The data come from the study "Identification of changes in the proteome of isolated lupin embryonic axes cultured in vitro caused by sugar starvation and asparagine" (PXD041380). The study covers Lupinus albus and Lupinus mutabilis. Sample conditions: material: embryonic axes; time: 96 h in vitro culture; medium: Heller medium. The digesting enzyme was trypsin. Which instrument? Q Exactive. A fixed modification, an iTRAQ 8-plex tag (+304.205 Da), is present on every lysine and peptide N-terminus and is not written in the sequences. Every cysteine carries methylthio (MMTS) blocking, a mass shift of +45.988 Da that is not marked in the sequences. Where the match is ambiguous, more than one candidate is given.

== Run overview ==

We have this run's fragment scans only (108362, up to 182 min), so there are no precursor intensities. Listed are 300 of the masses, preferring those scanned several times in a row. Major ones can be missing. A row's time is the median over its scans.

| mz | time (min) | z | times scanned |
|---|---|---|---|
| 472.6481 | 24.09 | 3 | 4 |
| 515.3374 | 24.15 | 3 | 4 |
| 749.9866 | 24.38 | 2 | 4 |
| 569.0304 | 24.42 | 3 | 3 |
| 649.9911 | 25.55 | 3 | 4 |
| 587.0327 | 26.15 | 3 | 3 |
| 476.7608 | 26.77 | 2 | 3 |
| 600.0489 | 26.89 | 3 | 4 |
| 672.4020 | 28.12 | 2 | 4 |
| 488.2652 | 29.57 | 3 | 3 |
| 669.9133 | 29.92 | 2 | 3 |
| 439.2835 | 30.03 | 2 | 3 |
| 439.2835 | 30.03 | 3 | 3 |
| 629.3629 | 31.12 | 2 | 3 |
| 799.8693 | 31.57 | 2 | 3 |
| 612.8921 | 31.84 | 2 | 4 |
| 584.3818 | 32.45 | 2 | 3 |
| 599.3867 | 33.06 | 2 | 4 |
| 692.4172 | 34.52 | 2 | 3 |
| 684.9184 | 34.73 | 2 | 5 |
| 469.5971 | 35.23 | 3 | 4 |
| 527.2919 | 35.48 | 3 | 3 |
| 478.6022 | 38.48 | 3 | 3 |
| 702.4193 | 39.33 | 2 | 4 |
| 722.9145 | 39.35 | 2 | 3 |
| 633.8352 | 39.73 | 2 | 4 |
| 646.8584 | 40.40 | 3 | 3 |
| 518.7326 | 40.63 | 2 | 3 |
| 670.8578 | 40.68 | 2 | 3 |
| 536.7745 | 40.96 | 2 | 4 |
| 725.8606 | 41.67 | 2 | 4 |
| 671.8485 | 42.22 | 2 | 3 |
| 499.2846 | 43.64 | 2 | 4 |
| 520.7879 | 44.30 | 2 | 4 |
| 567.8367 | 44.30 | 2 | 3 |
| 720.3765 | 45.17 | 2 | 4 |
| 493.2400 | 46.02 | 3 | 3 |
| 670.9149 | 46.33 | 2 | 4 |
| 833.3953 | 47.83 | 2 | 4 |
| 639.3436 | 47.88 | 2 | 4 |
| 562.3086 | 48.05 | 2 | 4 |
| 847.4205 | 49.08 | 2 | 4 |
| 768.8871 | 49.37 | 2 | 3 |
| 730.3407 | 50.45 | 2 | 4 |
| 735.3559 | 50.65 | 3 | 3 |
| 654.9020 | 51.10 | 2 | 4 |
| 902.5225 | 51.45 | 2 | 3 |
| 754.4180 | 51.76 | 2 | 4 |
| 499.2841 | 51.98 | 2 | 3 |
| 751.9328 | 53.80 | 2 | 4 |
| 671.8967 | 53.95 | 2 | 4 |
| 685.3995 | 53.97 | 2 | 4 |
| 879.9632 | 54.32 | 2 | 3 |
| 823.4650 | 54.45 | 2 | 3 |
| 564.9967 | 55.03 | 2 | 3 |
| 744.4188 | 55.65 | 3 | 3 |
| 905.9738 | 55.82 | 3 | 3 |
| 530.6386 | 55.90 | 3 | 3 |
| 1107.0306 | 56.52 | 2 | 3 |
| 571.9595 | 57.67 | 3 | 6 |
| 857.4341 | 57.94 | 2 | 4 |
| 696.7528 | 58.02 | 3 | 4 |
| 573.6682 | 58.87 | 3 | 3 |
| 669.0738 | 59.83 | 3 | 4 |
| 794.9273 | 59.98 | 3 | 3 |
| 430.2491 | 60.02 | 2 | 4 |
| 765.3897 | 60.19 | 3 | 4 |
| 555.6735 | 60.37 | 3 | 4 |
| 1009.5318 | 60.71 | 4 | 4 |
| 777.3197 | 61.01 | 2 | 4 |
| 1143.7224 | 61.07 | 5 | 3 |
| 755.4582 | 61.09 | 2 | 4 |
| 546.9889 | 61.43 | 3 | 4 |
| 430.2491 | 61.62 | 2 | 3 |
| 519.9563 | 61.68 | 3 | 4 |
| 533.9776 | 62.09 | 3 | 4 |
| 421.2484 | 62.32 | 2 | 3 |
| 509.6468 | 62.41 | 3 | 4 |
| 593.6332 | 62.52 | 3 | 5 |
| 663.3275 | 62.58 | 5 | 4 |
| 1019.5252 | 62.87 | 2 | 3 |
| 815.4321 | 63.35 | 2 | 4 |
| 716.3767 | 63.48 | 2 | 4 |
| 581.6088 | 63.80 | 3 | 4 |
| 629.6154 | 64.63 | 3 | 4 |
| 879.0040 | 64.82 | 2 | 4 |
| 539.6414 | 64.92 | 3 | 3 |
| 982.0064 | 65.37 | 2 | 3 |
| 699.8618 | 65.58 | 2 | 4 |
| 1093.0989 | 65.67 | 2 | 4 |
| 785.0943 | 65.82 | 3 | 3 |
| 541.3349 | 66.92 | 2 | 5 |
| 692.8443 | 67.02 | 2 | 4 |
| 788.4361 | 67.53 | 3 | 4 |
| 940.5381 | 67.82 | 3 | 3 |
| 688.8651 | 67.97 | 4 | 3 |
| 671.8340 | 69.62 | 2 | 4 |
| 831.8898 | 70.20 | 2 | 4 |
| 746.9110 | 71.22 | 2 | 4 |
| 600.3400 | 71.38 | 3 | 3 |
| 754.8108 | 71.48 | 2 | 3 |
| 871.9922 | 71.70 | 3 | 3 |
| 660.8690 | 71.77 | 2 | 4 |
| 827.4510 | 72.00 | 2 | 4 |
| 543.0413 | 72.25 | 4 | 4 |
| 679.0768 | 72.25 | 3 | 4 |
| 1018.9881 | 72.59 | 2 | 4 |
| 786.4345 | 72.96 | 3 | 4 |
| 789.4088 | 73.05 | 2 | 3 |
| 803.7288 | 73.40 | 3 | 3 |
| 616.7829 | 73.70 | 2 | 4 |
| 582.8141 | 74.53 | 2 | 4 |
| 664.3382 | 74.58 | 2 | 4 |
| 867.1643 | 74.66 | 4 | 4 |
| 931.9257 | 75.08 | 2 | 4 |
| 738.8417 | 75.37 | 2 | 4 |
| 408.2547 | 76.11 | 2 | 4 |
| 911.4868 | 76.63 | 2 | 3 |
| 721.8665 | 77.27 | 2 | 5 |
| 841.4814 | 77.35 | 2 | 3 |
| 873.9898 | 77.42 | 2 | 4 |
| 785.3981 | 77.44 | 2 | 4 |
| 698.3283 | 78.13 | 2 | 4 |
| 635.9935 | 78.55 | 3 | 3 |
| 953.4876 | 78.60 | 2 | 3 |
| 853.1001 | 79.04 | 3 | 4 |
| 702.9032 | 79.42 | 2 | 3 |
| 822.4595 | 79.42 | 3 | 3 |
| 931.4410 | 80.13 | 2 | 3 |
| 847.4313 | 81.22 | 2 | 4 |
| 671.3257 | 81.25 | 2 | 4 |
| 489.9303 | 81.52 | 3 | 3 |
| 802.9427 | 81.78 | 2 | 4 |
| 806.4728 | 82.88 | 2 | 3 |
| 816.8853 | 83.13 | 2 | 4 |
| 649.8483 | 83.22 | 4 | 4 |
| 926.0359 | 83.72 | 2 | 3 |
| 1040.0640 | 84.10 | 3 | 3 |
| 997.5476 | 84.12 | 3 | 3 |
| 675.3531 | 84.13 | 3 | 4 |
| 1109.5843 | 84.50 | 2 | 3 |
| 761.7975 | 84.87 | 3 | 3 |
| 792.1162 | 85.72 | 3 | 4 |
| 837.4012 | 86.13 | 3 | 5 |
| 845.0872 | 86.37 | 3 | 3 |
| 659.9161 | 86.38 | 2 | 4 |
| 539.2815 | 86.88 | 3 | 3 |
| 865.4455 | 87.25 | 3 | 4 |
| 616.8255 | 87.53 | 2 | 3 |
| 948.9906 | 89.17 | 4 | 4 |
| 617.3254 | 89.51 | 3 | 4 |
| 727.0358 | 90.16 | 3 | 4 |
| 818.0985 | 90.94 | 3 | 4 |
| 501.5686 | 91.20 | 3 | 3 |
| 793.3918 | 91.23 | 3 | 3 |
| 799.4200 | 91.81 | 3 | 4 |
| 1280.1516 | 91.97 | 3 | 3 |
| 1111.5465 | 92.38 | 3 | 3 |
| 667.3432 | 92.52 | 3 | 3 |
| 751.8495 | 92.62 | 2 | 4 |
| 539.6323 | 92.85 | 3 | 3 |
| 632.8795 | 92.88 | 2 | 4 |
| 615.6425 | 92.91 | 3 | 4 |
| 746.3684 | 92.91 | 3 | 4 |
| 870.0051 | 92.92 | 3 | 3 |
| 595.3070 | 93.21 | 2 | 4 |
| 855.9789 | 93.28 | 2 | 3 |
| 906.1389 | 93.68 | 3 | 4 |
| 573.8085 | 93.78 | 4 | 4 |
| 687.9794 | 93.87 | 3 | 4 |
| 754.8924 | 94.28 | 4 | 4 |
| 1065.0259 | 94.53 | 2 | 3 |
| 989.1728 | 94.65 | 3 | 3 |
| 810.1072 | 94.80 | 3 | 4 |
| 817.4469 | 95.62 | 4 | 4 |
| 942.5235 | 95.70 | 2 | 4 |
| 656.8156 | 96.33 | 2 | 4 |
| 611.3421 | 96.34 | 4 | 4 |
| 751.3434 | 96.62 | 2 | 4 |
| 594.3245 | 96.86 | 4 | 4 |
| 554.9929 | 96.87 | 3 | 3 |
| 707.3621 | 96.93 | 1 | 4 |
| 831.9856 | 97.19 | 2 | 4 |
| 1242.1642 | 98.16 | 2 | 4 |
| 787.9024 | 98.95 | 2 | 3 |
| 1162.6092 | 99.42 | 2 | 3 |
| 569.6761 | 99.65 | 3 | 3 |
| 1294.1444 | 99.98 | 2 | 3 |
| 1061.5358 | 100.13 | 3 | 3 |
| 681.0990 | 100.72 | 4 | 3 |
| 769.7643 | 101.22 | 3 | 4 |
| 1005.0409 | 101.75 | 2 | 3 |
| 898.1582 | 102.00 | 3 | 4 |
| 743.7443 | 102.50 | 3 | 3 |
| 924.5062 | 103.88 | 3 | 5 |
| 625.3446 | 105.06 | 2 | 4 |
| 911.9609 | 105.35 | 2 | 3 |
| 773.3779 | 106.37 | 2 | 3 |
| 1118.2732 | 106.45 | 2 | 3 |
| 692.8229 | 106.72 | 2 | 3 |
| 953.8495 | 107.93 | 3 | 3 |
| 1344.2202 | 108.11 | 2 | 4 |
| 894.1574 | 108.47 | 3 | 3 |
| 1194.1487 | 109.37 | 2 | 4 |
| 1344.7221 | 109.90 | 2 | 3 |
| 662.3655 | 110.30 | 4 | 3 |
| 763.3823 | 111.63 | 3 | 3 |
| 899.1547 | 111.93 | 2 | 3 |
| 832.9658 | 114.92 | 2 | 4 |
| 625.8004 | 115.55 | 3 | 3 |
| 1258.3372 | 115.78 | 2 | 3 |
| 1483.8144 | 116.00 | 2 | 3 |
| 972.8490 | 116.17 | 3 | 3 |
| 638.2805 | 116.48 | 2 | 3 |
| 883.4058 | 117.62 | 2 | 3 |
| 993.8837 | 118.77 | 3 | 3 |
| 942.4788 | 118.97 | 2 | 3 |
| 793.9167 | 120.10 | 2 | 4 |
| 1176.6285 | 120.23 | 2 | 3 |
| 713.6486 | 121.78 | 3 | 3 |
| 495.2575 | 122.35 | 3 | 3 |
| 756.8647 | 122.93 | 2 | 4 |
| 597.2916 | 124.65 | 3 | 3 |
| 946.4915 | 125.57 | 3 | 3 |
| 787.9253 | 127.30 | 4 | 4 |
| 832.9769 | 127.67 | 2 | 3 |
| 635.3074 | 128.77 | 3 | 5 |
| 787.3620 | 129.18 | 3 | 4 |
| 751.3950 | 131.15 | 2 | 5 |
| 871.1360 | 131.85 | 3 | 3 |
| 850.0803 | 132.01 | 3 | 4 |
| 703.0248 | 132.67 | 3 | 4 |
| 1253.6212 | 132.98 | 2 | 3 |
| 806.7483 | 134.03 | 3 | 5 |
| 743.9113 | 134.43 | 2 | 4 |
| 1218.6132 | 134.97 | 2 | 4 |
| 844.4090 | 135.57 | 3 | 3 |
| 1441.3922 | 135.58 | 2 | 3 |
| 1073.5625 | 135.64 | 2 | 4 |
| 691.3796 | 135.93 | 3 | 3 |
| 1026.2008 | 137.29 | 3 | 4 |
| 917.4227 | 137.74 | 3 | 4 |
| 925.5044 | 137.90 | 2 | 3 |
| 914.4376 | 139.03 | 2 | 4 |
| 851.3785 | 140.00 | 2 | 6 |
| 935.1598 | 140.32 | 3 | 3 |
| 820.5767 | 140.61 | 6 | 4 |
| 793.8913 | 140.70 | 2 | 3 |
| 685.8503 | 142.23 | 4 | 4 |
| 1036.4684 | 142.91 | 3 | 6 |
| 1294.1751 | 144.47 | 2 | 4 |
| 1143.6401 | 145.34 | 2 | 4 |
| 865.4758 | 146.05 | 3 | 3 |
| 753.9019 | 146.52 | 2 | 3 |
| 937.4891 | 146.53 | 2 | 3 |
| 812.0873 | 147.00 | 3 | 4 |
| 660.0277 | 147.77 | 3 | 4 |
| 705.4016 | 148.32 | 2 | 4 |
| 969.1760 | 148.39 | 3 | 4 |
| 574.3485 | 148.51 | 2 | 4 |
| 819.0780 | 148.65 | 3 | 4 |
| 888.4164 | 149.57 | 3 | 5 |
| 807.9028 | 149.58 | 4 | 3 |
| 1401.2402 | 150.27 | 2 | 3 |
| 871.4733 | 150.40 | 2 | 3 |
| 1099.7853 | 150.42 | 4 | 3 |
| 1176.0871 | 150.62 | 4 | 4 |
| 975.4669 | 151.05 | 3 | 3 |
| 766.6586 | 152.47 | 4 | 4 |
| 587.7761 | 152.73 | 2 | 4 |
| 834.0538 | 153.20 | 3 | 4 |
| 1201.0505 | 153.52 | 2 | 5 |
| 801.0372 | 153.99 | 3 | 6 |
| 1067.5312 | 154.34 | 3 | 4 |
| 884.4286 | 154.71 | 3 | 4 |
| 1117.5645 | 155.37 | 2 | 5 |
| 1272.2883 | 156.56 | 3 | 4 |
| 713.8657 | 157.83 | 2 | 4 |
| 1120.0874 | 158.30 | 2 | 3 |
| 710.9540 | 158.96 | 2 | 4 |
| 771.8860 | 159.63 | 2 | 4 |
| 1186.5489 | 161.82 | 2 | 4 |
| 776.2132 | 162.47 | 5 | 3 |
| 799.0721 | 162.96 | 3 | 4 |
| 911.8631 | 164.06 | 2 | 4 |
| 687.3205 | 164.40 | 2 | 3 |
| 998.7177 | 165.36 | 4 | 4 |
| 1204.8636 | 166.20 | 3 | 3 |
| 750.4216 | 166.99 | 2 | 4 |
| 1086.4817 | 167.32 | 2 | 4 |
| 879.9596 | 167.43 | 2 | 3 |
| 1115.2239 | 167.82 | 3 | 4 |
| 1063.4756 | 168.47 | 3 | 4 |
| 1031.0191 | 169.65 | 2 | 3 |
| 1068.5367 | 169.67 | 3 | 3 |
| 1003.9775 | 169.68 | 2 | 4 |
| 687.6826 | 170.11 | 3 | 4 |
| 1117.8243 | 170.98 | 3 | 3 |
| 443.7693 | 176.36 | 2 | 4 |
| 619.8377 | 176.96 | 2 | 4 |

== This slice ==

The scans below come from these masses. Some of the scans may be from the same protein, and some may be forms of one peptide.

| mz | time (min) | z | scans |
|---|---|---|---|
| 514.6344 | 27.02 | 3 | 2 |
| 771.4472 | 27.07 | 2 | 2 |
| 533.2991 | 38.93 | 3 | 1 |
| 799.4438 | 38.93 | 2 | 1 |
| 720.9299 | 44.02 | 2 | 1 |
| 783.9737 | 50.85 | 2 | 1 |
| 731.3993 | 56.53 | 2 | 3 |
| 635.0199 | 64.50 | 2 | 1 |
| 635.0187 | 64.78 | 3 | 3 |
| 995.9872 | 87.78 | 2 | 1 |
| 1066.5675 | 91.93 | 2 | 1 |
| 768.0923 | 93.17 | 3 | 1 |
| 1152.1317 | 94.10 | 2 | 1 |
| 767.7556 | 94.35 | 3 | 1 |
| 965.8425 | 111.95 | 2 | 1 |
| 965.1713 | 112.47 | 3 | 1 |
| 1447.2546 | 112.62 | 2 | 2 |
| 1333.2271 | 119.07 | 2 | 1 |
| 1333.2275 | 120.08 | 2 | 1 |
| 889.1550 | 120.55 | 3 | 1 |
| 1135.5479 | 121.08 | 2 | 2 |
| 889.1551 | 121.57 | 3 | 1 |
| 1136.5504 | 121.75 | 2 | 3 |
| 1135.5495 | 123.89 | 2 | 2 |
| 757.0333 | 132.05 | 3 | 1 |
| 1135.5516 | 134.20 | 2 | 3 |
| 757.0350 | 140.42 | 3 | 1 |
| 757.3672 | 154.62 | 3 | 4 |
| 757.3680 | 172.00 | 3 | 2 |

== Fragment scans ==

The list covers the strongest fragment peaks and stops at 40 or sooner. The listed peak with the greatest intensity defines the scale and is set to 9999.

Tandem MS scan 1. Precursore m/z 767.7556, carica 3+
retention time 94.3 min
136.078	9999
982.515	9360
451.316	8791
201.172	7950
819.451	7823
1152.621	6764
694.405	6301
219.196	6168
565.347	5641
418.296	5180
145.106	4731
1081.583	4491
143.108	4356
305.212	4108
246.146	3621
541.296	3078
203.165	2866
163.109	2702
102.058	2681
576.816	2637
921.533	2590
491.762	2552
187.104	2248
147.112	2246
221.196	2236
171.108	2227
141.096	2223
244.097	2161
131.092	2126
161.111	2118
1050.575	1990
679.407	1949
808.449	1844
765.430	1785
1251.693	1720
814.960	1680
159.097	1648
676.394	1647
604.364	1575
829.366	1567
Peak labels: 451.32 -> y1 | 694.41 -> y3 | 921.53 -> y5 | 1050.58 -> y6 | 418.30 -> b1 | 819.45 -> b5 | 982.52 -> b6 | 1081.58 -> b7 | 1152.62 -> b8 | 1251.69 -> b9 | 676.39 -> y3-H2O | 136.08 -> imm. Y | 305.21 -> cleaved tag
Likeliest peptide: LSQGEYVAVENIENK
Estimated confidence: secure
From: Long-chain-fatty-acid--CoA ligase (Lalb_Chr01g0002911, A0A6A4R334, Lupinus albus)

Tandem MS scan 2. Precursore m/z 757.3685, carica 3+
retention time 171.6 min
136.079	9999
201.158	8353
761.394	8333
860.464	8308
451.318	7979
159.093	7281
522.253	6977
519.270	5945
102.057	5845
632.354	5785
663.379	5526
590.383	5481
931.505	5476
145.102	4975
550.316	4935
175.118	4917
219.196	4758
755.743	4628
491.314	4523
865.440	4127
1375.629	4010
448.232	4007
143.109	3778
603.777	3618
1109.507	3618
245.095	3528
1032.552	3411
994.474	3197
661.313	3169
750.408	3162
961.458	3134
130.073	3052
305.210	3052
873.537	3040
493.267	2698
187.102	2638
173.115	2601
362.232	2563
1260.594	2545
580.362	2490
Peak labels: 175.12 -> y1 | 448.23 -> y3 | 519.27 -> y4 | 632.35 -> y5 | 761.39 -> y6 | 860.46 -> y7 | 931.51 -> y8 | 1032.55 -> y9 | 362.23 -> b1 | 493.27 -> b2 | 663.38 -> b4 | 750.41 -> b5 | 865.44 -> b6 | 994.47 -> b7 | 1109.51 -> b8 | 159.09 -> imm. W | 305.21 -> cleaved tag
Likeliest peptide: GMGLSDEDETAVQ(+0.98)LAWSR
Estimated confidence: secure
From: Dienelactone hydrolase domain-containing protein (LLUT_LOCUS29366, A0AAV1Y4R4, Lupinus luteus)

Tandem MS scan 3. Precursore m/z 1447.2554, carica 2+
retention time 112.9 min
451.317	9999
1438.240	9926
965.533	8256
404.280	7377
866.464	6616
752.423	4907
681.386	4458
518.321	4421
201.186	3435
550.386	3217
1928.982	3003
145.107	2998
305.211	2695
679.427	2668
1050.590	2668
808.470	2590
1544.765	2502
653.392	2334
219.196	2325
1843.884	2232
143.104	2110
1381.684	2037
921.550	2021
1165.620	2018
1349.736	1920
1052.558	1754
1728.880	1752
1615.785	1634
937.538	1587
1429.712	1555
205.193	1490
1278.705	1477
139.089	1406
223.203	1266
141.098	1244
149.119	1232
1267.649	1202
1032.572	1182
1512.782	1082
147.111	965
Peak labels: 451.32 -> y1 | 550.39 -> y2 | 679.43 -> y3 | 808.47 -> y4 | 921.55 -> y5 | 1050.59 -> y6 | 1165.62 -> y7 | 1278.71 -> y8 | 1349.74 -> y9 | 1928.98 -> y14 | 404.28 -> b1 | 518.32 -> b2 | 681.39 -> b3 | 752.42 -> b4 | 866.46 -> b5 | 965.53 -> b6 | 1052.56 -> b7 | 1267.65 -> b9 | 1381.68 -> b10 | 1544.77 -> b11 | 1615.79 -> b12 | 1728.88 -> b13 | 1843.88 -> b14 | 1032.57 -> y6-H2O | 653.39 -> a3 | 937.54 -> a6 | 1438.24 -> p-H2O^2+ | 305.21 -> cleaved tag
Likeliest peptide: VNYANVSTNNYALDEIEEVK
Estimated confidence: secure
From: Putative photosystem I PsaE, reaction centre subunit IV (Lalb_Chr02g0152921, A0A6A4R0I6, Lupinus albus)

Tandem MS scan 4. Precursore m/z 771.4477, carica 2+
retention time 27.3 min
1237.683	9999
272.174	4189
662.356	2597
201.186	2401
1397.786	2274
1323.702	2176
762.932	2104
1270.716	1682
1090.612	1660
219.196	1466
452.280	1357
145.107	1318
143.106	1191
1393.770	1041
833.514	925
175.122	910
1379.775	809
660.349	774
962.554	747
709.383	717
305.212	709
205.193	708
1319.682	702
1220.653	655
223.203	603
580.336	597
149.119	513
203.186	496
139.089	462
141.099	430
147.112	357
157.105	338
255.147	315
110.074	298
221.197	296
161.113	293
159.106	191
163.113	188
Peak labels: 175.12 -> y1 | 272.17 -> y2 | 833.51 -> y4 | 962.55 -> y5 | 1090.61 -> y6 | 452.28 -> b1 | 580.34 -> b2 | 709.38 -> b3 | 1270.72 -> b5 | 255.15 -> y2-NH3 | 762.93 -> p-NH3^2+ | 305.21 -> cleaved tag
Likeliest peptide: FQEKEPR
Estimated confidence: secure
From: aminocyclopropanecarboxylate oxidase (Lalb_Chr15g0087841, A0A6A5PFK6, Lupinus albus)

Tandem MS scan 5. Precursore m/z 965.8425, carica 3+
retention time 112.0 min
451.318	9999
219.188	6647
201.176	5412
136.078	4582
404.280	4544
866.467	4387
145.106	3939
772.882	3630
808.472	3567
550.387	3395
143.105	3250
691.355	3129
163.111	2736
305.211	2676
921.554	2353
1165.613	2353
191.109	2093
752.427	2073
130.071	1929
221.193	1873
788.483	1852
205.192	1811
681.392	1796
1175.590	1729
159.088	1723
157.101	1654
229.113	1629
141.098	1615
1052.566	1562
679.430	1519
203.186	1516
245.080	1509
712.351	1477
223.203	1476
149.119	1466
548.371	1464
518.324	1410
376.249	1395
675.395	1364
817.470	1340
Peak labels: 451.32 -> y1 | 550.39 -> y2 | 679.43 -> y3 | 808.47 -> y4 | 921.55 -> y5 | 404.28 -> b1 | 518.32 -> b2 | 681.39 -> b3 | 752.43 -> b4 | 866.47 -> b5 | 1052.57 -> b7 | 305.21 -> cleaved tag
Likeliest peptide: VNYANVSTNNYALDEIEEVK via the M+2 peak
Estimated confidence: secure
From: Putative photosystem I PsaE, reaction centre subunit IV (Lalb_Chr02g0152921, A0A6A4R0I6, Lupinus albus)

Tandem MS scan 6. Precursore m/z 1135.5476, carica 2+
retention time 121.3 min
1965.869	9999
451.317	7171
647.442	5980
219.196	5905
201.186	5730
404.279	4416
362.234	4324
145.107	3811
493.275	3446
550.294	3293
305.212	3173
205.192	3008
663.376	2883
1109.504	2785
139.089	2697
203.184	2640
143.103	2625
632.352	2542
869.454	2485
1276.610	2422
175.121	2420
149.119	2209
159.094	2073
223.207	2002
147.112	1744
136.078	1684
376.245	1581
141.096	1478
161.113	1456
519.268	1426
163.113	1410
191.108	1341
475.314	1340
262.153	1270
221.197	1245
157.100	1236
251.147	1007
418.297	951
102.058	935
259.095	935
Same neutral mass as scan 2, at another charge, but 50 min earlier. The peaks in common include scan 2's b1, b2, b4, b8, y1, y4 and y5.
Peak labels: 175.12 -> y1 | 262.15 -> y2 | 519.27 -> y4 | 632.35 -> y5 | 1276.61 -> y11 | 362.23 -> b1 | 493.28 -> b2 | 550.29 -> b3 | 663.38 -> b4 | 1109.50 -> b8 | 159.09 -> imm. W | 305.21 -> cleaved tag
Likeliest peptide: GMGLSDEDETAVQ(+0.98)LAWSR
Estimated confidence: probable
From: Dienelactone hydrolase domain-containing protein (LLUT_LOCUS29366, A0AAV1Y4R4, Lupinus luteus)

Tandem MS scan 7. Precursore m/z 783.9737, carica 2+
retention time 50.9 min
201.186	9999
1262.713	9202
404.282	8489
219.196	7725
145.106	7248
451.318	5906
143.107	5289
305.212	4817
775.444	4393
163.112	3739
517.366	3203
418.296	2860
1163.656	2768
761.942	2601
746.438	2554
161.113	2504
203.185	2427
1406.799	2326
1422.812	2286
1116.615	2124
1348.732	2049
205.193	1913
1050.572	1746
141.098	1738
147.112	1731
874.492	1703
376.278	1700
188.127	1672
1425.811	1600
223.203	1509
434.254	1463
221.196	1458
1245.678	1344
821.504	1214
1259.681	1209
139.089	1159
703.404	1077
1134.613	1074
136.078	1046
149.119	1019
Peak labels: 451.32 -> y1 | 821.50 -> y4 | 1050.57 -> y6 | 1163.66 -> y7 | 404.28 -> b1 | 517.37 -> b2 | 746.44 -> b4 | 874.49 -> b5 | 1116.62 -> b7 | 305.21 -> cleaved tag
Likeliest peptide: VINDQLEK
Estimated confidence: probable
From: Methylenetetrahydrofolate reductase (Lalb_Chr01g0020651, A0A6A5PLK4, Lupinus albus)

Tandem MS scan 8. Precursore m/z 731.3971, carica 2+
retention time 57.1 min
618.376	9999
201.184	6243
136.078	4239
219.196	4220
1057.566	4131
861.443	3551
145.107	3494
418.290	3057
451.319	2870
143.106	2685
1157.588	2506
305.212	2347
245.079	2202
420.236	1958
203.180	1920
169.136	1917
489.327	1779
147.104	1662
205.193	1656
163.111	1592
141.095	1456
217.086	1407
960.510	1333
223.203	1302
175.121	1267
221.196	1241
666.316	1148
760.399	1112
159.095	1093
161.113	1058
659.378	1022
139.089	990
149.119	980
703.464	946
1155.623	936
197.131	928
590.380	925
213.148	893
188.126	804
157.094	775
Peak labels: 451.32 -> y1 | 420.24 -> b1 | 666.32 -> b3 | 305.21 -> cleaved tag
Likeliest peptide: DMDTLMK
Estimated confidence: favoured
Other possibilities: DAM(+15.99)EMLK (outside chance)
From: 3-dehydroquinate synthase, chloroplastic (Lalb_Chr05g0212261, A0A6A4QF45, Lupinus albus), if the peptide is right

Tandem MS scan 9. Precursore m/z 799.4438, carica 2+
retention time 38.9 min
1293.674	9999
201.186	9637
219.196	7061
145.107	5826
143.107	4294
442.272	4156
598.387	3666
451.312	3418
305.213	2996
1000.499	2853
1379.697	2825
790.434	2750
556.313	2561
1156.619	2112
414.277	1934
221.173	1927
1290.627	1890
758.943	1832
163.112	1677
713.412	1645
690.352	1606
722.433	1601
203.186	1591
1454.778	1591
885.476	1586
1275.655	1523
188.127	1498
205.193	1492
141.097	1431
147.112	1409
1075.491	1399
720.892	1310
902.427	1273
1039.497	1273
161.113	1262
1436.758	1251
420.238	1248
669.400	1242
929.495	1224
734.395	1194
Peak labels: 451.31 -> y1 | 598.39 -> y2 | 713.41 -> y3 | 929.50 -> y5 | 1156.62 -> y7 | 442.27 -> b1 | 556.31 -> b2 | 669.40 -> b3 | 885.48 -> b5 | 1000.50 -> b6 | 414.28 -> a1 | 790.43 -> p-H2O^2+ | 305.21 -> cleaved tag
Likeliest peptide: HNLTDDFK
Estimated confidence: secure
From: Long-chain-fatty-acid--CoA ligase (Lalb_Chr01g0002911, A0A6A4R334, Lupinus albus)

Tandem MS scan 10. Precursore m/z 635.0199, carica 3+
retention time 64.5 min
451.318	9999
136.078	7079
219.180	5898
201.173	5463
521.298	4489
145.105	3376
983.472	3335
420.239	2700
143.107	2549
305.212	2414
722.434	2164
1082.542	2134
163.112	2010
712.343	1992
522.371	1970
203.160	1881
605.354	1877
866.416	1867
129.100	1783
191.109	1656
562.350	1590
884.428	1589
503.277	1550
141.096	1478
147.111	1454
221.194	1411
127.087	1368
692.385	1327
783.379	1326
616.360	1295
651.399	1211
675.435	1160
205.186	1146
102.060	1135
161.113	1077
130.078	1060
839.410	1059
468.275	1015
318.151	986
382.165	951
Peak labels: 451.32 -> y1 | 651.40 -> y3 | 722.43 -> y4 | 420.24 -> b1 | 983.47 -> b7 | 1082.54 -> b8 | 305.21 -> cleaved tag
Likeliest peptide: DGQSFSGVVAEAK
Estimated confidence: secure
From: Putative homoserine dehydrogenase, Aspartate kinase (Lalb_Chr13g0294741, A0A6A4PHX2, Lupinus albus)

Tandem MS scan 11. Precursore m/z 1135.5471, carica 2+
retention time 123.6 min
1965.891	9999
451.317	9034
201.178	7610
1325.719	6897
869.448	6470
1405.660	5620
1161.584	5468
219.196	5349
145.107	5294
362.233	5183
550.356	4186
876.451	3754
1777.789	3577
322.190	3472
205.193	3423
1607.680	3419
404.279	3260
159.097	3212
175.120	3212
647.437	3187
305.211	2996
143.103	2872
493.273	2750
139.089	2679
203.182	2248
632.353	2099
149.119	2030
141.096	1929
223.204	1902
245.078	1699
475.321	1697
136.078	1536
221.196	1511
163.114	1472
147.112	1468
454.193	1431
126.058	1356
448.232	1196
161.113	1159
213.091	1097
Same precursor as scan 6, but 2 min later. The peaks in common include scan 6's b1, b2, y1 and y5.
Peak labels: 175.12 -> y1 | 448.23 -> y3 | 632.35 -> y5 | 1161.58 -> y10 | 1405.66 -> y12 | 1777.79 -> y16 | 362.23 -> b1 | 493.27 -> b2 | 305.21 -> cleaved tag
Likeliest peptide: GMGLSDEDETAVQ(+0.98)LAWSR
Estimated confidence: favoured
From: Dienelactone hydrolase domain-containing protein (LLUT_LOCUS29366, A0AAV1Y4R4, Lupinus luteus), if the peptide is right

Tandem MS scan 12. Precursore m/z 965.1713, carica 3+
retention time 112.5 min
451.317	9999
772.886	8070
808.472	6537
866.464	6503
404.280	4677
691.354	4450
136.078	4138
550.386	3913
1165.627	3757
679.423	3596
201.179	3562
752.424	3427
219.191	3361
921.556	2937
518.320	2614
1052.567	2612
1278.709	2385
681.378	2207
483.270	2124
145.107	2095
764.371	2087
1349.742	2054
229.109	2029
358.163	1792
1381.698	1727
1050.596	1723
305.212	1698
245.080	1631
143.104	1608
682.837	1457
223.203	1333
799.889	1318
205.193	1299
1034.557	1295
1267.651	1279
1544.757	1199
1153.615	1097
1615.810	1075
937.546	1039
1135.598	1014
Same neutral mass as scan 3, in a different charge state and at about the same time. Recurring here: scan 3's y2, y3, y4, y5, y6, y7, y8 and y9.
Peak labels: 451.32 -> y1 | 550.39 -> y2 | 679.42 -> y3 | 808.47 -> y4 | 921.56 -> y5 | 1050.60 -> y6 | 1165.63 -> y7 | 1278.71 -> y8 | 1349.74 -> y9 | 404.28 -> b1 | 518.32 -> b2 | 681.38 -> b3 | 752.42 -> b4 | 866.46 -> b5 | 1052.57 -> b7 | 1153.62 -> b8 | 1267.65 -> b9 | 1381.70 -> b10 | 1544.76 -> b11 | 1615.81 -> b12 | 1034.56 -> b7-H2O | 1135.60 -> b8-H2O | 358.16 -> int(LDE) | 136.08 -> imm. Y | 305.21 -> cleaved tag
Likeliest peptide: VNYANVSTNNYALDEIEEVK
Estimated confidence: secure
From: Putative photosystem I PsaE, reaction centre subunit IV (Lalb_Chr02g0152921, A0A6A4R0I6, Lupinus albus)

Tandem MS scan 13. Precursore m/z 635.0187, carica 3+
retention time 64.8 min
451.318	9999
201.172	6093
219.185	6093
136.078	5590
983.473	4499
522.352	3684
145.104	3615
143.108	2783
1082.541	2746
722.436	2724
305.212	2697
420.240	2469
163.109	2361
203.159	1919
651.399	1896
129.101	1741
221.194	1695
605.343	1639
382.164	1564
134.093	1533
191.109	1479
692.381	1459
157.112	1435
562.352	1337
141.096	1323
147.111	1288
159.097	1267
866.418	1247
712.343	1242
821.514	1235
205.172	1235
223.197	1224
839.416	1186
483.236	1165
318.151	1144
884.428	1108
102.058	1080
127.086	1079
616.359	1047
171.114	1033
Same precursor as scan 10 and at about the same time. Shared peaks include scan 10's b1, b7, b8, y1, y3 and y4.
Peak labels: 451.32 -> y1 | 522.35 -> y2 | 651.40 -> y3 | 722.44 -> y4 | 821.51 -> y5 | 420.24 -> b1 | 839.42 -> b5 | 983.47 -> b7 | 1082.54 -> b8 | 305.21 -> cleaved tag
Likeliest peptide: DGQSFSGVVAEAK
Estimated confidence: secure
From: Putative homoserine dehydrogenase, Aspartate kinase (Lalb_Chr13g0294741, A0A6A4PHX2, Lupinus albus)

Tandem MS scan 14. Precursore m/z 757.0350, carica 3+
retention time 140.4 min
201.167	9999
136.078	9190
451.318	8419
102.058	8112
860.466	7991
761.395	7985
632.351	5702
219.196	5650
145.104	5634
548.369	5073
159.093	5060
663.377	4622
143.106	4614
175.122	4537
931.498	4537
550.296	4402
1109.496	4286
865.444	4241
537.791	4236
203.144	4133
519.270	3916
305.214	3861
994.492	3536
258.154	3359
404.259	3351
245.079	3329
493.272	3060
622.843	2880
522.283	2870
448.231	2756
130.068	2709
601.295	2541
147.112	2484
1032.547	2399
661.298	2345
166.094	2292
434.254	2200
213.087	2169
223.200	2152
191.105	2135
Against scan 6, this peptide measures about 1.00 Da lighter. Recurring here: that scan's b2, b3, b4, b8, y1, y4 and y5.
Peak labels: 175.12 -> y1 | 448.23 -> y3 | 519.27 -> y4 | 632.35 -> y5 | 493.27 -> b2 | 550.30 -> b3 | 663.38 -> b4 | 865.44 -> b6 | 994.49 -> b7 | 1109.50 -> b8 | 159.09 -> imm. W | 305.21 -> cleaved tag
Likeliest peptide: GMGLSDEDETAVQLAWSR
Estimated confidence: probable
From: Dienelactone hydrolase domain-containing protein (LLUT_LOCUS29366, A0AAV1Y4R4, Lupinus luteus)

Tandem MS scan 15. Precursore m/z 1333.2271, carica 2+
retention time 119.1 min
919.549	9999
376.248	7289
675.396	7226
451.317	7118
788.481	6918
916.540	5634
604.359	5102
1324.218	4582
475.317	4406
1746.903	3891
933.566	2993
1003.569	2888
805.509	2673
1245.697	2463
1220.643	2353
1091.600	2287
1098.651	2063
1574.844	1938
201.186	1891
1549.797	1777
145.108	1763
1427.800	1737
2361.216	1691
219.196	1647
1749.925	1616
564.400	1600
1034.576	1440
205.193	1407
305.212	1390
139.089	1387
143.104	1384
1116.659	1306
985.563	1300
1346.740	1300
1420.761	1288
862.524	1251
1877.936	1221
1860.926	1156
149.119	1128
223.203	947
Peak labels: 451.32 -> y1 | 1116.66 -> y6 | 1245.70 -> y7 | 1749.93 -> y11 | 1877.94 -> y12 | 675.40 -> b3 | 788.48 -> b4 | 916.54 -> b5 | 1420.76 -> b9 | 1549.80 -> b10 | 1860.93 -> y12-NH3 | 1324.22 -> p-H2O^2+ | 305.21 -> cleaved tag
Likeliest peptide: DRVLQDFIEEQRAYFK
Estimated confidence: favoured
From: Uncharacterized protein (LLUT_LOCUS16844, A0AAV1X2B8, Lupinus luteus), if the peptide is right

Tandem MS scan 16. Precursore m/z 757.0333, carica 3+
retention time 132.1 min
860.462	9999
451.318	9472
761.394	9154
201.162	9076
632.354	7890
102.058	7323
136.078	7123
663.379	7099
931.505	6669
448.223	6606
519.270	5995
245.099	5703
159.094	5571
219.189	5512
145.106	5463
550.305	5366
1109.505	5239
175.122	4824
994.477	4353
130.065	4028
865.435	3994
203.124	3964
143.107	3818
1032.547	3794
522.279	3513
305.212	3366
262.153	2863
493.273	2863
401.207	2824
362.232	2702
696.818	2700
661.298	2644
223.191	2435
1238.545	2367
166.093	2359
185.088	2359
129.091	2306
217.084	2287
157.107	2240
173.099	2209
The same precursor as scan 14, but 8 min earlier. Recurring here: scan 14's b4, b6, b7, b8, y1, y3, y4 and y5.
Peak labels: 175.12 -> y1 | 262.15 -> y2 | 448.22 -> y3 | 519.27 -> y4 | 632.35 -> y5 | 362.23 -> b1 | 493.27 -> b2 | 663.38 -> b4 | 865.44 -> b6 | 994.48 -> b7 | 1109.51 -> b8 | 1238.55 -> b9 | 157.11 -> y1-H2O | 159.09 -> imm. W | 305.21 -> cleaved tag
Likeliest peptide: GMGLSDEDETAVQLAWSR
Estimated confidence: probable
From: Dienelactone hydrolase domain-containing protein (LLUT_LOCUS29366, A0AAV1Y4R4, Lupinus luteus)

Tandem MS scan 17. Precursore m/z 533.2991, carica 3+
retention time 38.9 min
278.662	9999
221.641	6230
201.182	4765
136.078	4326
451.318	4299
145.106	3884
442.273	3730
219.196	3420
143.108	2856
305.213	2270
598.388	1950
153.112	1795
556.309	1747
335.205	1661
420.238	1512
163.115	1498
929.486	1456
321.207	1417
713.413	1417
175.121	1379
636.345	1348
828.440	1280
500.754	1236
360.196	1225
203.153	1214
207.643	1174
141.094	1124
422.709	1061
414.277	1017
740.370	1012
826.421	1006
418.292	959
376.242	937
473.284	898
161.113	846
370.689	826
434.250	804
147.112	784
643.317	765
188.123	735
The same neutral mass as scan 9, at another charge and at about the same time. The peaks in common include that scan's b1, b2, y1, y2, y3 and y5.
Peak labels: 451.32 -> y1 | 598.39 -> y2 | 713.41 -> y3 | 828.44 -> y4 | 929.49 -> y5 | 442.27 -> b1 | 221.64 -> b1^2+ | 556.31 -> b2 | 278.66 -> b2^2+ | 335.21 -> b3^2+ | 500.75 -> b6^2+ | 414.28 -> a1 | 305.21 -> cleaved tag
Likeliest peptide: HNLTDDFK
Estimated confidence: secure
From: Long-chain-fatty-acid--CoA ligase (Lalb_Chr01g0002911, A0A6A4R334, Lupinus albus)

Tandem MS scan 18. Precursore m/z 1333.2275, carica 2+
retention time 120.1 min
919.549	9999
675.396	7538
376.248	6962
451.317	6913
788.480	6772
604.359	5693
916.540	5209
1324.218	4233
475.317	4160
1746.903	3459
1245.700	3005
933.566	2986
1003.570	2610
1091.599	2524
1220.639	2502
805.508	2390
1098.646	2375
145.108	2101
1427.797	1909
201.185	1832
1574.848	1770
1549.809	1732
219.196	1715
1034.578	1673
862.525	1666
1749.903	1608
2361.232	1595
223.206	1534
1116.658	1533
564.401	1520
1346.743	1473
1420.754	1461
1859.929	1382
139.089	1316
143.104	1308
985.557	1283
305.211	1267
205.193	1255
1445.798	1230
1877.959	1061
Peak labels: 451.32 -> y1 | 1116.66 -> y6 | 1245.70 -> y7 | 1749.90 -> y11 | 1877.96 -> y12 | 675.40 -> b3 | 788.48 -> b4 | 916.54 -> b5 | 1420.75 -> b9 | 1549.81 -> b10 | 1859.93 -> y12-H2O | 1324.22 -> p-H2O^2+ | 305.21 -> cleaved tag
Likeliest peptide: DRVLQDFIEEQRAYFK
Estimated confidence: favoured
From: Uncharacterized protein (LLUT_LOCUS16844, A0AAV1X2B8, Lupinus luteus), if the peptide is right

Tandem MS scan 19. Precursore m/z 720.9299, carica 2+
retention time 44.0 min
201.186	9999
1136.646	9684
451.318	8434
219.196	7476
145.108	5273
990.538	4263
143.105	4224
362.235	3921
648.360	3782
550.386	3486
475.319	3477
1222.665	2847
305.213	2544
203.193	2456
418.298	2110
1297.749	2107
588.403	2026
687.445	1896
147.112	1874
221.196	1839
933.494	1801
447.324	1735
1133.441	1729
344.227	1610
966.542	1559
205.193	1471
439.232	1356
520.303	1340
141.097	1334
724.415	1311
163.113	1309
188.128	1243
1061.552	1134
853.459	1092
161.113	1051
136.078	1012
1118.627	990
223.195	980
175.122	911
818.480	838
Peak labels: 451.32 -> y1 | 724.42 -> y4 | 853.46 -> y5 | 966.54 -> y6 | 362.24 -> b1 | 475.32 -> b2 | 588.40 -> b3 | 990.54 -> b7 | 447.32 -> a2 | 305.21 -> cleaved tag
Likeliest peptide: GLLETGDK
Estimated confidence: secure
From: Putative homoserine dehydrogenase, Aspartate kinase (Lalb_Chr13g0294741, A0A6A4PHX2, Lupinus albus)

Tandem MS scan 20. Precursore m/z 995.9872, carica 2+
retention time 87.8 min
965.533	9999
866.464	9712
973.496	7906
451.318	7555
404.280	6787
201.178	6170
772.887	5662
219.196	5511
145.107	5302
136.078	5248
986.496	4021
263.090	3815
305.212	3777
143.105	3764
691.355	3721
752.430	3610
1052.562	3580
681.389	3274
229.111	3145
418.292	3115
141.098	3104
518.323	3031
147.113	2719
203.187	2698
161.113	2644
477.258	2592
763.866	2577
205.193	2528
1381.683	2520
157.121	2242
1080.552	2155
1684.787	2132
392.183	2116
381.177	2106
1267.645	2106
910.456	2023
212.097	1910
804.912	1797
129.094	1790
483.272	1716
Against scan 12, this peptide measures about 902.53 Da lighter. Shared peaks include scan 12's b1, b2, b3, b4, b5, b7, b9 and b10. Shifted by that mass: that scan's y7 to 263.09 (y2 here).
Peak labels: 263.09 -> y2 | 404.28 -> b1 | 518.32 -> b2 | 681.39 -> b3 | 752.43 -> b4 | 866.46 -> b5 | 965.53 -> b6 | 1052.56 -> b7 | 1267.65 -> b9 | 1381.68 -> b10 | 136.08 -> imm. Y | 305.21 -> cleaved tag
Likeliest peptide: VNYANVSTNNYALDE
Estimated confidence: secure
From: Putative photosystem I PsaE, reaction centre subunit IV (Lalb_Chr02g0152921, A0A6A4R0I6, Lupinus albus)

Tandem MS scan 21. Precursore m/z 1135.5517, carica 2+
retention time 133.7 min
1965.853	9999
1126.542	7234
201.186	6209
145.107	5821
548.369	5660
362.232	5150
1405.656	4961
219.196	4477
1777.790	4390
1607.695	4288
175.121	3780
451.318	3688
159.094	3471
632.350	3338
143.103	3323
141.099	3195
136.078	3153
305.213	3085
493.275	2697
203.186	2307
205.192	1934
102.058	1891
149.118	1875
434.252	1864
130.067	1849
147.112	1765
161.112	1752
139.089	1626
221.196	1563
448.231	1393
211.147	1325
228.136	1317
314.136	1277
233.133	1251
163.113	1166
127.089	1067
The same neutral mass as scan 2, in a different charge state, but 38 min earlier. The peaks in common include scan 2's b1, b2, y1, y3 and y5.
Peak labels: 175.12 -> y1 | 448.23 -> y3 | 632.35 -> y5 | 1405.66 -> y12 | 1607.70 -> y14 | 1777.79 -> y16 | 362.23 -> b1 | 493.28 -> b2 | 1126.54 -> p-H2O^2+ | 159.09 -> imm. W | 305.21 -> cleaved tag
Likeliest peptide: GMGLSDEDETAVQ(+0.98)LAWSR
Estimated confidence: favoured
From: Dienelactone hydrolase domain-containing protein (LLUT_LOCUS29366, A0AAV1Y4R4, Lupinus luteus), if the peptide is right

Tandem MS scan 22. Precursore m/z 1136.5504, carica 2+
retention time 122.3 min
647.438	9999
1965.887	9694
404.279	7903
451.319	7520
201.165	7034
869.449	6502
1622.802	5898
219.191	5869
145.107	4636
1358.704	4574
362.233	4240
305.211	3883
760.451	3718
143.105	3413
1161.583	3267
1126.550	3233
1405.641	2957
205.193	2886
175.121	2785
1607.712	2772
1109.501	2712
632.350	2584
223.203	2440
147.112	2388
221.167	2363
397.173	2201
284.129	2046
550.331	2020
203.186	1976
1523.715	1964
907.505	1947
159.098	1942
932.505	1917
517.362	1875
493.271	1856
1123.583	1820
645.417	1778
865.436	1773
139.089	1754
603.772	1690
Peak labels: 175.12 -> y1 | 632.35 -> y5 | 1161.58 -> y10 | 1405.64 -> y12 | 1607.71 -> y14 | 362.23 -> b1 | 493.27 -> b2 | 865.44 -> b6 | 1109.50 -> b8 | 1126.55 -> p-H2O^2+ | 305.21 -> cleaved tag
Likeliest peptide: GMGLSDEDETAVQ(+0.98)LAWSR via the M+2 peak
Estimated confidence: favoured
From: Dienelactone hydrolase domain-containing protein (LLUT_LOCUS29366, A0AAV1Y4R4, Lupinus luteus), if the peptide is right

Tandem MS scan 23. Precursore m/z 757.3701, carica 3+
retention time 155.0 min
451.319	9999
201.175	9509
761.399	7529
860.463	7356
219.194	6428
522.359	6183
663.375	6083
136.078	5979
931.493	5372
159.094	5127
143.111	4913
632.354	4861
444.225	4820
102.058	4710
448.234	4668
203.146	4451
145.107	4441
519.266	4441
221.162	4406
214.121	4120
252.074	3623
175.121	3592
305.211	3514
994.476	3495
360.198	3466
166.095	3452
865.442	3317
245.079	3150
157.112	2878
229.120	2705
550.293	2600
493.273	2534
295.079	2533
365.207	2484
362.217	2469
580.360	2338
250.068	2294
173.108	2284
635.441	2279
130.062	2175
Same precursor as scan 2, but 17 min earlier. The peaks in common include that scan's b7, y1, y3, y4, y5, y6, y7 and y8.
Peak labels: 175.12 -> y1 | 448.23 -> y3 | 519.27 -> y4 | 632.35 -> y5 | 761.40 -> y6 | 860.46 -> y7 | 931.49 -> y8 | 493.27 -> b2 | 550.29 -> b3 | 663.38 -> b4 | 865.44 -> b6 | 994.48 -> b7 | 159.09 -> imm. W | 305.21 -> cleaved tag
Likeliest peptide: GMGLSDEDETAVQ(+0.98)LAWSR
Estimated confidence: secure
From: Dienelactone hydrolase domain-containing protein (LLUT_LOCUS29366, A0AAV1Y4R4, Lupinus luteus)

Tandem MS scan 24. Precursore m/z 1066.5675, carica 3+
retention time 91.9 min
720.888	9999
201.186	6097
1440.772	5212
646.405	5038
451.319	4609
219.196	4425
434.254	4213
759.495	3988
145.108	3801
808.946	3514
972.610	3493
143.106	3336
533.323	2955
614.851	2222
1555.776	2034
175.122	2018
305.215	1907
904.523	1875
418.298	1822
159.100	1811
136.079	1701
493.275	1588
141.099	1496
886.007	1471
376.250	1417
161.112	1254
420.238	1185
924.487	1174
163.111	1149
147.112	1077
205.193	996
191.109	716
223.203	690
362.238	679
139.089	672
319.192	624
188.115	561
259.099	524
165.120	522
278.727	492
Peak labels: 175.12 -> y1 | 614.85 -> y7^2+ | 1440.77 -> y9 | 720.89 -> y9^2+ | 1555.78 -> y10 | 434.25 -> b1 | 533.32 -> b2 | 646.41 -> b3 | 759.50 -> b4 | 972.61 -> b6 | 136.08 -> imm. Y | 305.22 -> cleaved tag
Likeliest peptide: EVLIVNPSGSNQVDPDYLESEKR via the M+1 peak
Estimated confidence: favoured
Other possibilities: EVLIVNPSGSN(+0.98)QVDPDYLESEKR (outside chance)
From: Putative homoserine dehydrogenase, Aspartate kinase (Lalb_Chr13g0294741, A0A6A4PHX2, Lupinus albus)

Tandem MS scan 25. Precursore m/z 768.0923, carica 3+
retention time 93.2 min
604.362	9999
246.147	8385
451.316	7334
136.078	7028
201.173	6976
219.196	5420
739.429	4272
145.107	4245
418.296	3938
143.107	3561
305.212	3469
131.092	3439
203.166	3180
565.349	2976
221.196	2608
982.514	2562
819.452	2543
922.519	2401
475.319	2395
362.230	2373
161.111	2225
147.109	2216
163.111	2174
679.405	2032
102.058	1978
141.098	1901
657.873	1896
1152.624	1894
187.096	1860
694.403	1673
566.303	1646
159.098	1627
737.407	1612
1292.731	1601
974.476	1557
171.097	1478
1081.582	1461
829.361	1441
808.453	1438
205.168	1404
Peak labels: 451.32 -> y1 | 694.40 -> y3 | 418.30 -> b1 | 819.45 -> b5 | 982.51 -> b6 | 1081.58 -> b7 | 1152.62 -> b8 | 305.21 -> cleaved tag
Likeliest peptide: LSQGEYVAVENIENK via the M+1 peak
Estimated confidence: probable
Other possibilities: LSQGEYVAVEN(+0.98)IENK (outside chance)
From: Long-chain-fatty-acid--CoA ligase (Lalb_Chr01g0002911, A0A6A4R334, Lupinus albus)

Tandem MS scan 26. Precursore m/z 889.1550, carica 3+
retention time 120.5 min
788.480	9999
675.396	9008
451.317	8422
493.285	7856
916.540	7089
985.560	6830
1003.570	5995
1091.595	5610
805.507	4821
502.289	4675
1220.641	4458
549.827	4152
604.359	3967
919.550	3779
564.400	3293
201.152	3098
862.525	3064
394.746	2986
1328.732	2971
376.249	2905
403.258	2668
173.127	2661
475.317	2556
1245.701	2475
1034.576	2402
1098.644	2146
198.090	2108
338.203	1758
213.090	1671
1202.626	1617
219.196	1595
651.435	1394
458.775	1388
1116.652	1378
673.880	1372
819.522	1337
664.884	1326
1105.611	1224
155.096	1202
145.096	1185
Peak labels: 451.32 -> y1 | 1116.65 -> y6 | 1245.70 -> y7 | 675.40 -> b3 | 338.20 -> b3^2+ | 788.48 -> b4 | 394.75 -> b4^2+ | 916.54 -> b5 | 458.78 -> b5^2+
Likeliest peptide: DRVLQDFIEEQRAYFK
Estimated confidence: favoured
From: Uncharacterized protein (LLUT_LOCUS16844, A0AAV1X2B8, Lupinus luteus), if the peptide is right

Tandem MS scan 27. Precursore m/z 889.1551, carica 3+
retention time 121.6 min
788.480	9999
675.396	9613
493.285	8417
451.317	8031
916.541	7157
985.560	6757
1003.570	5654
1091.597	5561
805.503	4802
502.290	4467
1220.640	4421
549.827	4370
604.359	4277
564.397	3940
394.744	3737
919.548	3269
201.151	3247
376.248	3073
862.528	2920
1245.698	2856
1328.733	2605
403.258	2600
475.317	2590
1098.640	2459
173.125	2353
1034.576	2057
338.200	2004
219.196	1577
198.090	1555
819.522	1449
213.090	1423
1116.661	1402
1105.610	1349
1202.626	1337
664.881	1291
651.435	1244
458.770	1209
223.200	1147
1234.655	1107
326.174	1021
Peak labels: 451.32 -> y1 | 1116.66 -> y6 | 1245.70 -> y7 | 675.40 -> b3 | 338.20 -> b3^2+ | 788.48 -> b4 | 394.74 -> b4^2+ | 916.54 -> b5 | 458.77 -> b5^2+
Likeliest peptide: DRVLQDFIEEQRAYFK
Estimated confidence: favoured
From: Uncharacterized protein (LLUT_LOCUS16844, A0AAV1X2B8, Lupinus luteus), if the peptide is right

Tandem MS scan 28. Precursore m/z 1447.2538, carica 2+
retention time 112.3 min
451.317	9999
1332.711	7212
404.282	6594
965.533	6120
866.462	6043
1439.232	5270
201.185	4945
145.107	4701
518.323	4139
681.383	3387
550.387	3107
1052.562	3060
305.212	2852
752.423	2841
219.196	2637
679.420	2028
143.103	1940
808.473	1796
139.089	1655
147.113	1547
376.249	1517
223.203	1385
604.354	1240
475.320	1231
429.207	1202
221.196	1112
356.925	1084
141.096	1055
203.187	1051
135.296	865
Same neutral mass as scan 12, at another charge and at about the same time. Shared peaks include that scan's b3, b4, b5, b7, y1, y2, y3 and y4.
Peak labels: 451.32 -> y1 | 550.39 -> y2 | 679.42 -> y3 | 808.47 -> y4 | 404.28 -> b1 | 518.32 -> b2 | 681.38 -> b3 | 752.42 -> b4 | 866.46 -> b5 | 965.53 -> b6 | 1052.56 -> b7 | 1332.71 -> y9-NH3 | 305.21 -> cleaved tag
Likeliest peptide: VNYANVSTNNYALDEIEEVK
Estimated confidence: secure
From: Putative photosystem I PsaE, reaction centre subunit IV (Lalb_Chr02g0152921, A0A6A4R0I6, Lupinus albus)

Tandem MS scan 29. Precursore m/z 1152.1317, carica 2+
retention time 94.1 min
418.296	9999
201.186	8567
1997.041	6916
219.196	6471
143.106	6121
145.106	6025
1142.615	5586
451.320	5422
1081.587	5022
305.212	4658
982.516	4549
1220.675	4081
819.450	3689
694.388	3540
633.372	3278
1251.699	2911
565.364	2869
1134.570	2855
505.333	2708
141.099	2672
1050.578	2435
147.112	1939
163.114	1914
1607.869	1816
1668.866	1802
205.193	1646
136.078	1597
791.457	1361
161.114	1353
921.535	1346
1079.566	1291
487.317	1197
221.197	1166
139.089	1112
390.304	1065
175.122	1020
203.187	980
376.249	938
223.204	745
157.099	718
Peak labels: 451.32 -> y1 | 565.36 -> y2 | 921.54 -> y5 | 1050.58 -> y6 | 1220.68 -> y8 | 1668.87 -> y12 | 418.30 -> b1 | 505.33 -> b2 | 819.45 -> b5 | 982.52 -> b6 | 1081.59 -> b7 | 1251.70 -> b9 | 1607.87 -> b12 | 487.32 -> b2-H2O | 390.30 -> a1 | 791.46 -> a5 | 1142.62 -> p-NH3^2+ | 136.08 -> imm. Y | 305.21 -> cleaved tag
Likeliest peptide: LSQGEYVAVENIENK via the M+2 peak
Estimated confidence: secure
From: Long-chain-fatty-acid--CoA ligase (Lalb_Chr01g0002911, A0A6A4R334, Lupinus albus)

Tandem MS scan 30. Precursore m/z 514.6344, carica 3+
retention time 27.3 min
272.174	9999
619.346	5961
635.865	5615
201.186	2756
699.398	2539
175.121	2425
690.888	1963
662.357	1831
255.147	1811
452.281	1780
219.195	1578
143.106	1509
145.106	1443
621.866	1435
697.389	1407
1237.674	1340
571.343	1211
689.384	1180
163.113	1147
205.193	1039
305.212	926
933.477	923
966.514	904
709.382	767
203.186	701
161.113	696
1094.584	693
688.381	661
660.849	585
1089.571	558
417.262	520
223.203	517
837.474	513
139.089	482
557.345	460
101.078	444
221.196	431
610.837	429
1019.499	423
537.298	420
The same neutral mass as scan 4, at another charge and at about the same time. The peaks in common include scan 4's b1, b3, y1 and y2.
Peak labels: 175.12 -> y1 | 272.17 -> y2 | 417.26 -> y4^2+ | 452.28 -> b1 | 709.38 -> b3 | 571.34 -> b4^2+ | 635.87 -> b5^2+ | 255.15 -> y2-NH3 | 537.30 -> y6-NH3^2+ | 305.21 -> cleaved tag
Likeliest peptide: FQEKEPR
Estimated confidence: secure
From: aminocyclopropanecarboxylate oxidase (Lalb_Chr15g0087841, A0A6A5PFK6, Lupinus albus)

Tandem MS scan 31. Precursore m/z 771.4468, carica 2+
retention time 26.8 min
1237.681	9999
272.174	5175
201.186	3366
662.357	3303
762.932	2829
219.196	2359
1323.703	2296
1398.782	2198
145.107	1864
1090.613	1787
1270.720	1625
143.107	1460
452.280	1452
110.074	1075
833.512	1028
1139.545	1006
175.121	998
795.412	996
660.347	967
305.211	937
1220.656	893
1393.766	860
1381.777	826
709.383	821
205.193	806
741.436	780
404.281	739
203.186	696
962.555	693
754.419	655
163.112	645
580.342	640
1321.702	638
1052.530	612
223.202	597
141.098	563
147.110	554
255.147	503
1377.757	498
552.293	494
Same precursor as scan 4. The peaks in common include scan 4's b2, b3, b5, y1, y2, y4, y5 and y6.
Peak labels: 175.12 -> y1 | 272.17 -> y2 | 833.51 -> y4 | 962.56 -> y5 | 1090.61 -> y6 | 452.28 -> b1 | 580.34 -> b2 | 709.38 -> b3 | 1270.72 -> b5 | 255.15 -> y2-NH3 | 762.93 -> p-NH3^2+ | 305.21 -> cleaved tag
Likeliest peptide: FQEKEPR
Estimated confidence: secure
From: aminocyclopropanecarboxylate oxidase (Lalb_Chr15g0087841, A0A6A5PFK6, Lupinus albus)

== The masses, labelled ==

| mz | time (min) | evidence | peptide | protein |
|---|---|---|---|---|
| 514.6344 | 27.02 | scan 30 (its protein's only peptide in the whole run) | FQEKEPR | aminocyclopropanecarboxylate oxidase (A0A6A5PFK6) (rests on one peptide) |
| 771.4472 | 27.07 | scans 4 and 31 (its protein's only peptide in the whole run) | FQEKEPR | aminocyclopropanecarboxylate oxidase (A0A6A5PFK6) (rests on one peptide) |
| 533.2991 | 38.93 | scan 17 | HNLTDDFK | Long-chain-fatty-acid--CoA ligase (A0A6A4R334) |
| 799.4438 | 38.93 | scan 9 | HNLTDDFK | Long-chain-fatty-acid--CoA ligase (A0A6A4R334) |
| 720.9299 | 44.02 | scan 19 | GLLETGDK | Putative homoserine dehydrogenase, Aspartate kinase (A0A6A4PHX2) |
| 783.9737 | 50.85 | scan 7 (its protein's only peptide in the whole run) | VINDQLEK | Methylenetetrahydrofolate reductase (A0A6A5PLK4) (rests on one peptide) |
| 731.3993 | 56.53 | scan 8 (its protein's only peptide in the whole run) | DMDTLMK (uncertain) | 3-dehydroquinate synthase, chloroplastic (A0A6A4QF45), if the peptide is right (rests on one peptide) |
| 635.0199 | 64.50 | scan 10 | DGQSFSGVVAEAK | Putative homoserine dehydrogenase, Aspartate kinase (A0A6A4PHX2) |
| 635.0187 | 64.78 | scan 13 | DGQSFSGVVAEAK | Putative homoserine dehydrogenase, Aspartate kinase (A0A6A4PHX2) |
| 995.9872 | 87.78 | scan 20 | VNYANVSTNNYALDE | Putative photosystem I PsaE, reaction centre subunit IV (A0A6A4R0I6) |
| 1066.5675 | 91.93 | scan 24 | EVLIVNPSGSNQVDPDYLESEKR via the M+1 peak (uncertain) | Putative homoserine dehydrogenase, Aspartate kinase (A0A6A4PHX2) |
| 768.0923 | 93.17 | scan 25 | LSQGEYVAVENIENK via the M+1 peak | Long-chain-fatty-acid--CoA ligase (A0A6A4R334) |
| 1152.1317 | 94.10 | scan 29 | LSQGEYVAVENIENK via the M+2 peak | Long-chain-fatty-acid--CoA ligase (A0A6A4R334) |
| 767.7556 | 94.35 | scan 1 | LSQGEYVAVENIENK | Long-chain-fatty-acid--CoA ligase (A0A6A4R334) |
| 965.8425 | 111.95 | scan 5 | VNYANVSTNNYALDEIEEVK via the M+2 peak | Putative photosystem I PsaE, reaction centre subunit IV (A0A6A4R0I6) |
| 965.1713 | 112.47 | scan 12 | VNYANVSTNNYALDEIEEVK | Putative photosystem I PsaE, reaction centre subunit IV (A0A6A4R0I6) |
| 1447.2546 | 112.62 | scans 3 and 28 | VNYANVSTNNYALDEIEEVK | Putative photosystem I PsaE, reaction centre subunit IV (A0A6A4R0I6) |
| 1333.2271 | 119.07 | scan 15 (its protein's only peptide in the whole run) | DRVLQDFIEEQRAYFK (uncertain) | Uncharacterized protein (A0AAV1X2B8), if the peptide is right (rests on one peptide) |
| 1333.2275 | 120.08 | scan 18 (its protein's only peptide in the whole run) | DRVLQDFIEEQRAYFK (uncertain) | Uncharacterized protein (A0AAV1X2B8), if the peptide is right (rests on one peptide) |
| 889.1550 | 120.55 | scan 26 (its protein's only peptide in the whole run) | DRVLQDFIEEQRAYFK (uncertain) | Uncharacterized protein (A0AAV1X2B8), if the peptide is right (rests on one peptide) |
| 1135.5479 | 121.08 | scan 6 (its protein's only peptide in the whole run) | GMGLSDEDETAVQ(+0.98)LAWSR | Dienelactone hydrolase domain-containing protein (A0AAV1Y4R4) (rests on one peptide) |
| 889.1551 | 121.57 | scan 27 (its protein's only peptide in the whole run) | DRVLQDFIEEQRAYFK (uncertain) | Uncharacterized protein (A0AAV1X2B8), if the peptide is right (rests on one peptide) |
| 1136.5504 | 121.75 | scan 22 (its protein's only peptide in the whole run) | GMGLSDEDETAVQ(+0.98)LAWSR via the M+2 peak (uncertain) | Dienelactone hydrolase domain-containing protein (A0AAV1Y4R4), if the peptide is right (rests on one peptide) |
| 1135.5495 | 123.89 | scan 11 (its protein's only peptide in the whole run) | GMGLSDEDETAVQ(+0.98)LAWSR (uncertain) | Dienelactone hydrolase domain-containing protein (A0AAV1Y4R4), if the peptide is right (rests on one peptide) |
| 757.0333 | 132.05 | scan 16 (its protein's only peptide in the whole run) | GMGLSDEDETAVQLAWSR | Dienelactone hydrolase domain-containing protein (A0AAV1Y4R4) (rests on one peptide) |
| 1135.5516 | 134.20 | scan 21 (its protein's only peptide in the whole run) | GMGLSDEDETAVQ(+0.98)LAWSR (uncertain) | Dienelactone hydrolase domain-containing protein (A0AAV1Y4R4), if the peptide is right (rests on one peptide) |
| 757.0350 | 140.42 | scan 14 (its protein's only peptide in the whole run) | GMGLSDEDETAVQLAWSR | Dienelactone hydrolase domain-containing protein (A0AAV1Y4R4) (rests on one peptide) |
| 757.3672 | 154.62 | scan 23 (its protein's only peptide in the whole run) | GMGLSDEDETAVQ(+0.98)LAWSR | Dienelactone hydrolase domain-containing protein (A0AAV1Y4R4) (rests on one peptide) |
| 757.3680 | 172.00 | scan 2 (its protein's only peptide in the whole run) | GMGLSDEDETAVQ(+0.98)LAWSR | Dienelactone hydrolase domain-containing protein (A0AAV1Y4R4) (rests on one peptide) |

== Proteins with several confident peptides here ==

- Scans 1, 9, 17, 25 and 29: 2 peptides of Long-chain-fatty-acid--CoA ligase (Lalb_Chr01g0002911, A0A6A4R334, Lupinus albus). These scans cover residues 523-537 and 576-583 of its 662 residues.
- Scans 3, 5, 12, 20 and 28: 2 peptides of Putative photosystem I PsaE, reaction centre subunit IV (Lalb_Chr02g0152921, A0A6A4R0I6, Lupinus albus). These scans cover residues 139-158 of its 158 residues.
- Scans 10, 13, 19 and 24: 3 peptides of Putative homoserine dehydrogenase, Aspartate kinase (Lalb_Chr13g0294741, A0A6A4PHX2, Lupinus albus). These scans cover residues 236-258, 716-723 and 744-756 of its 917 residues.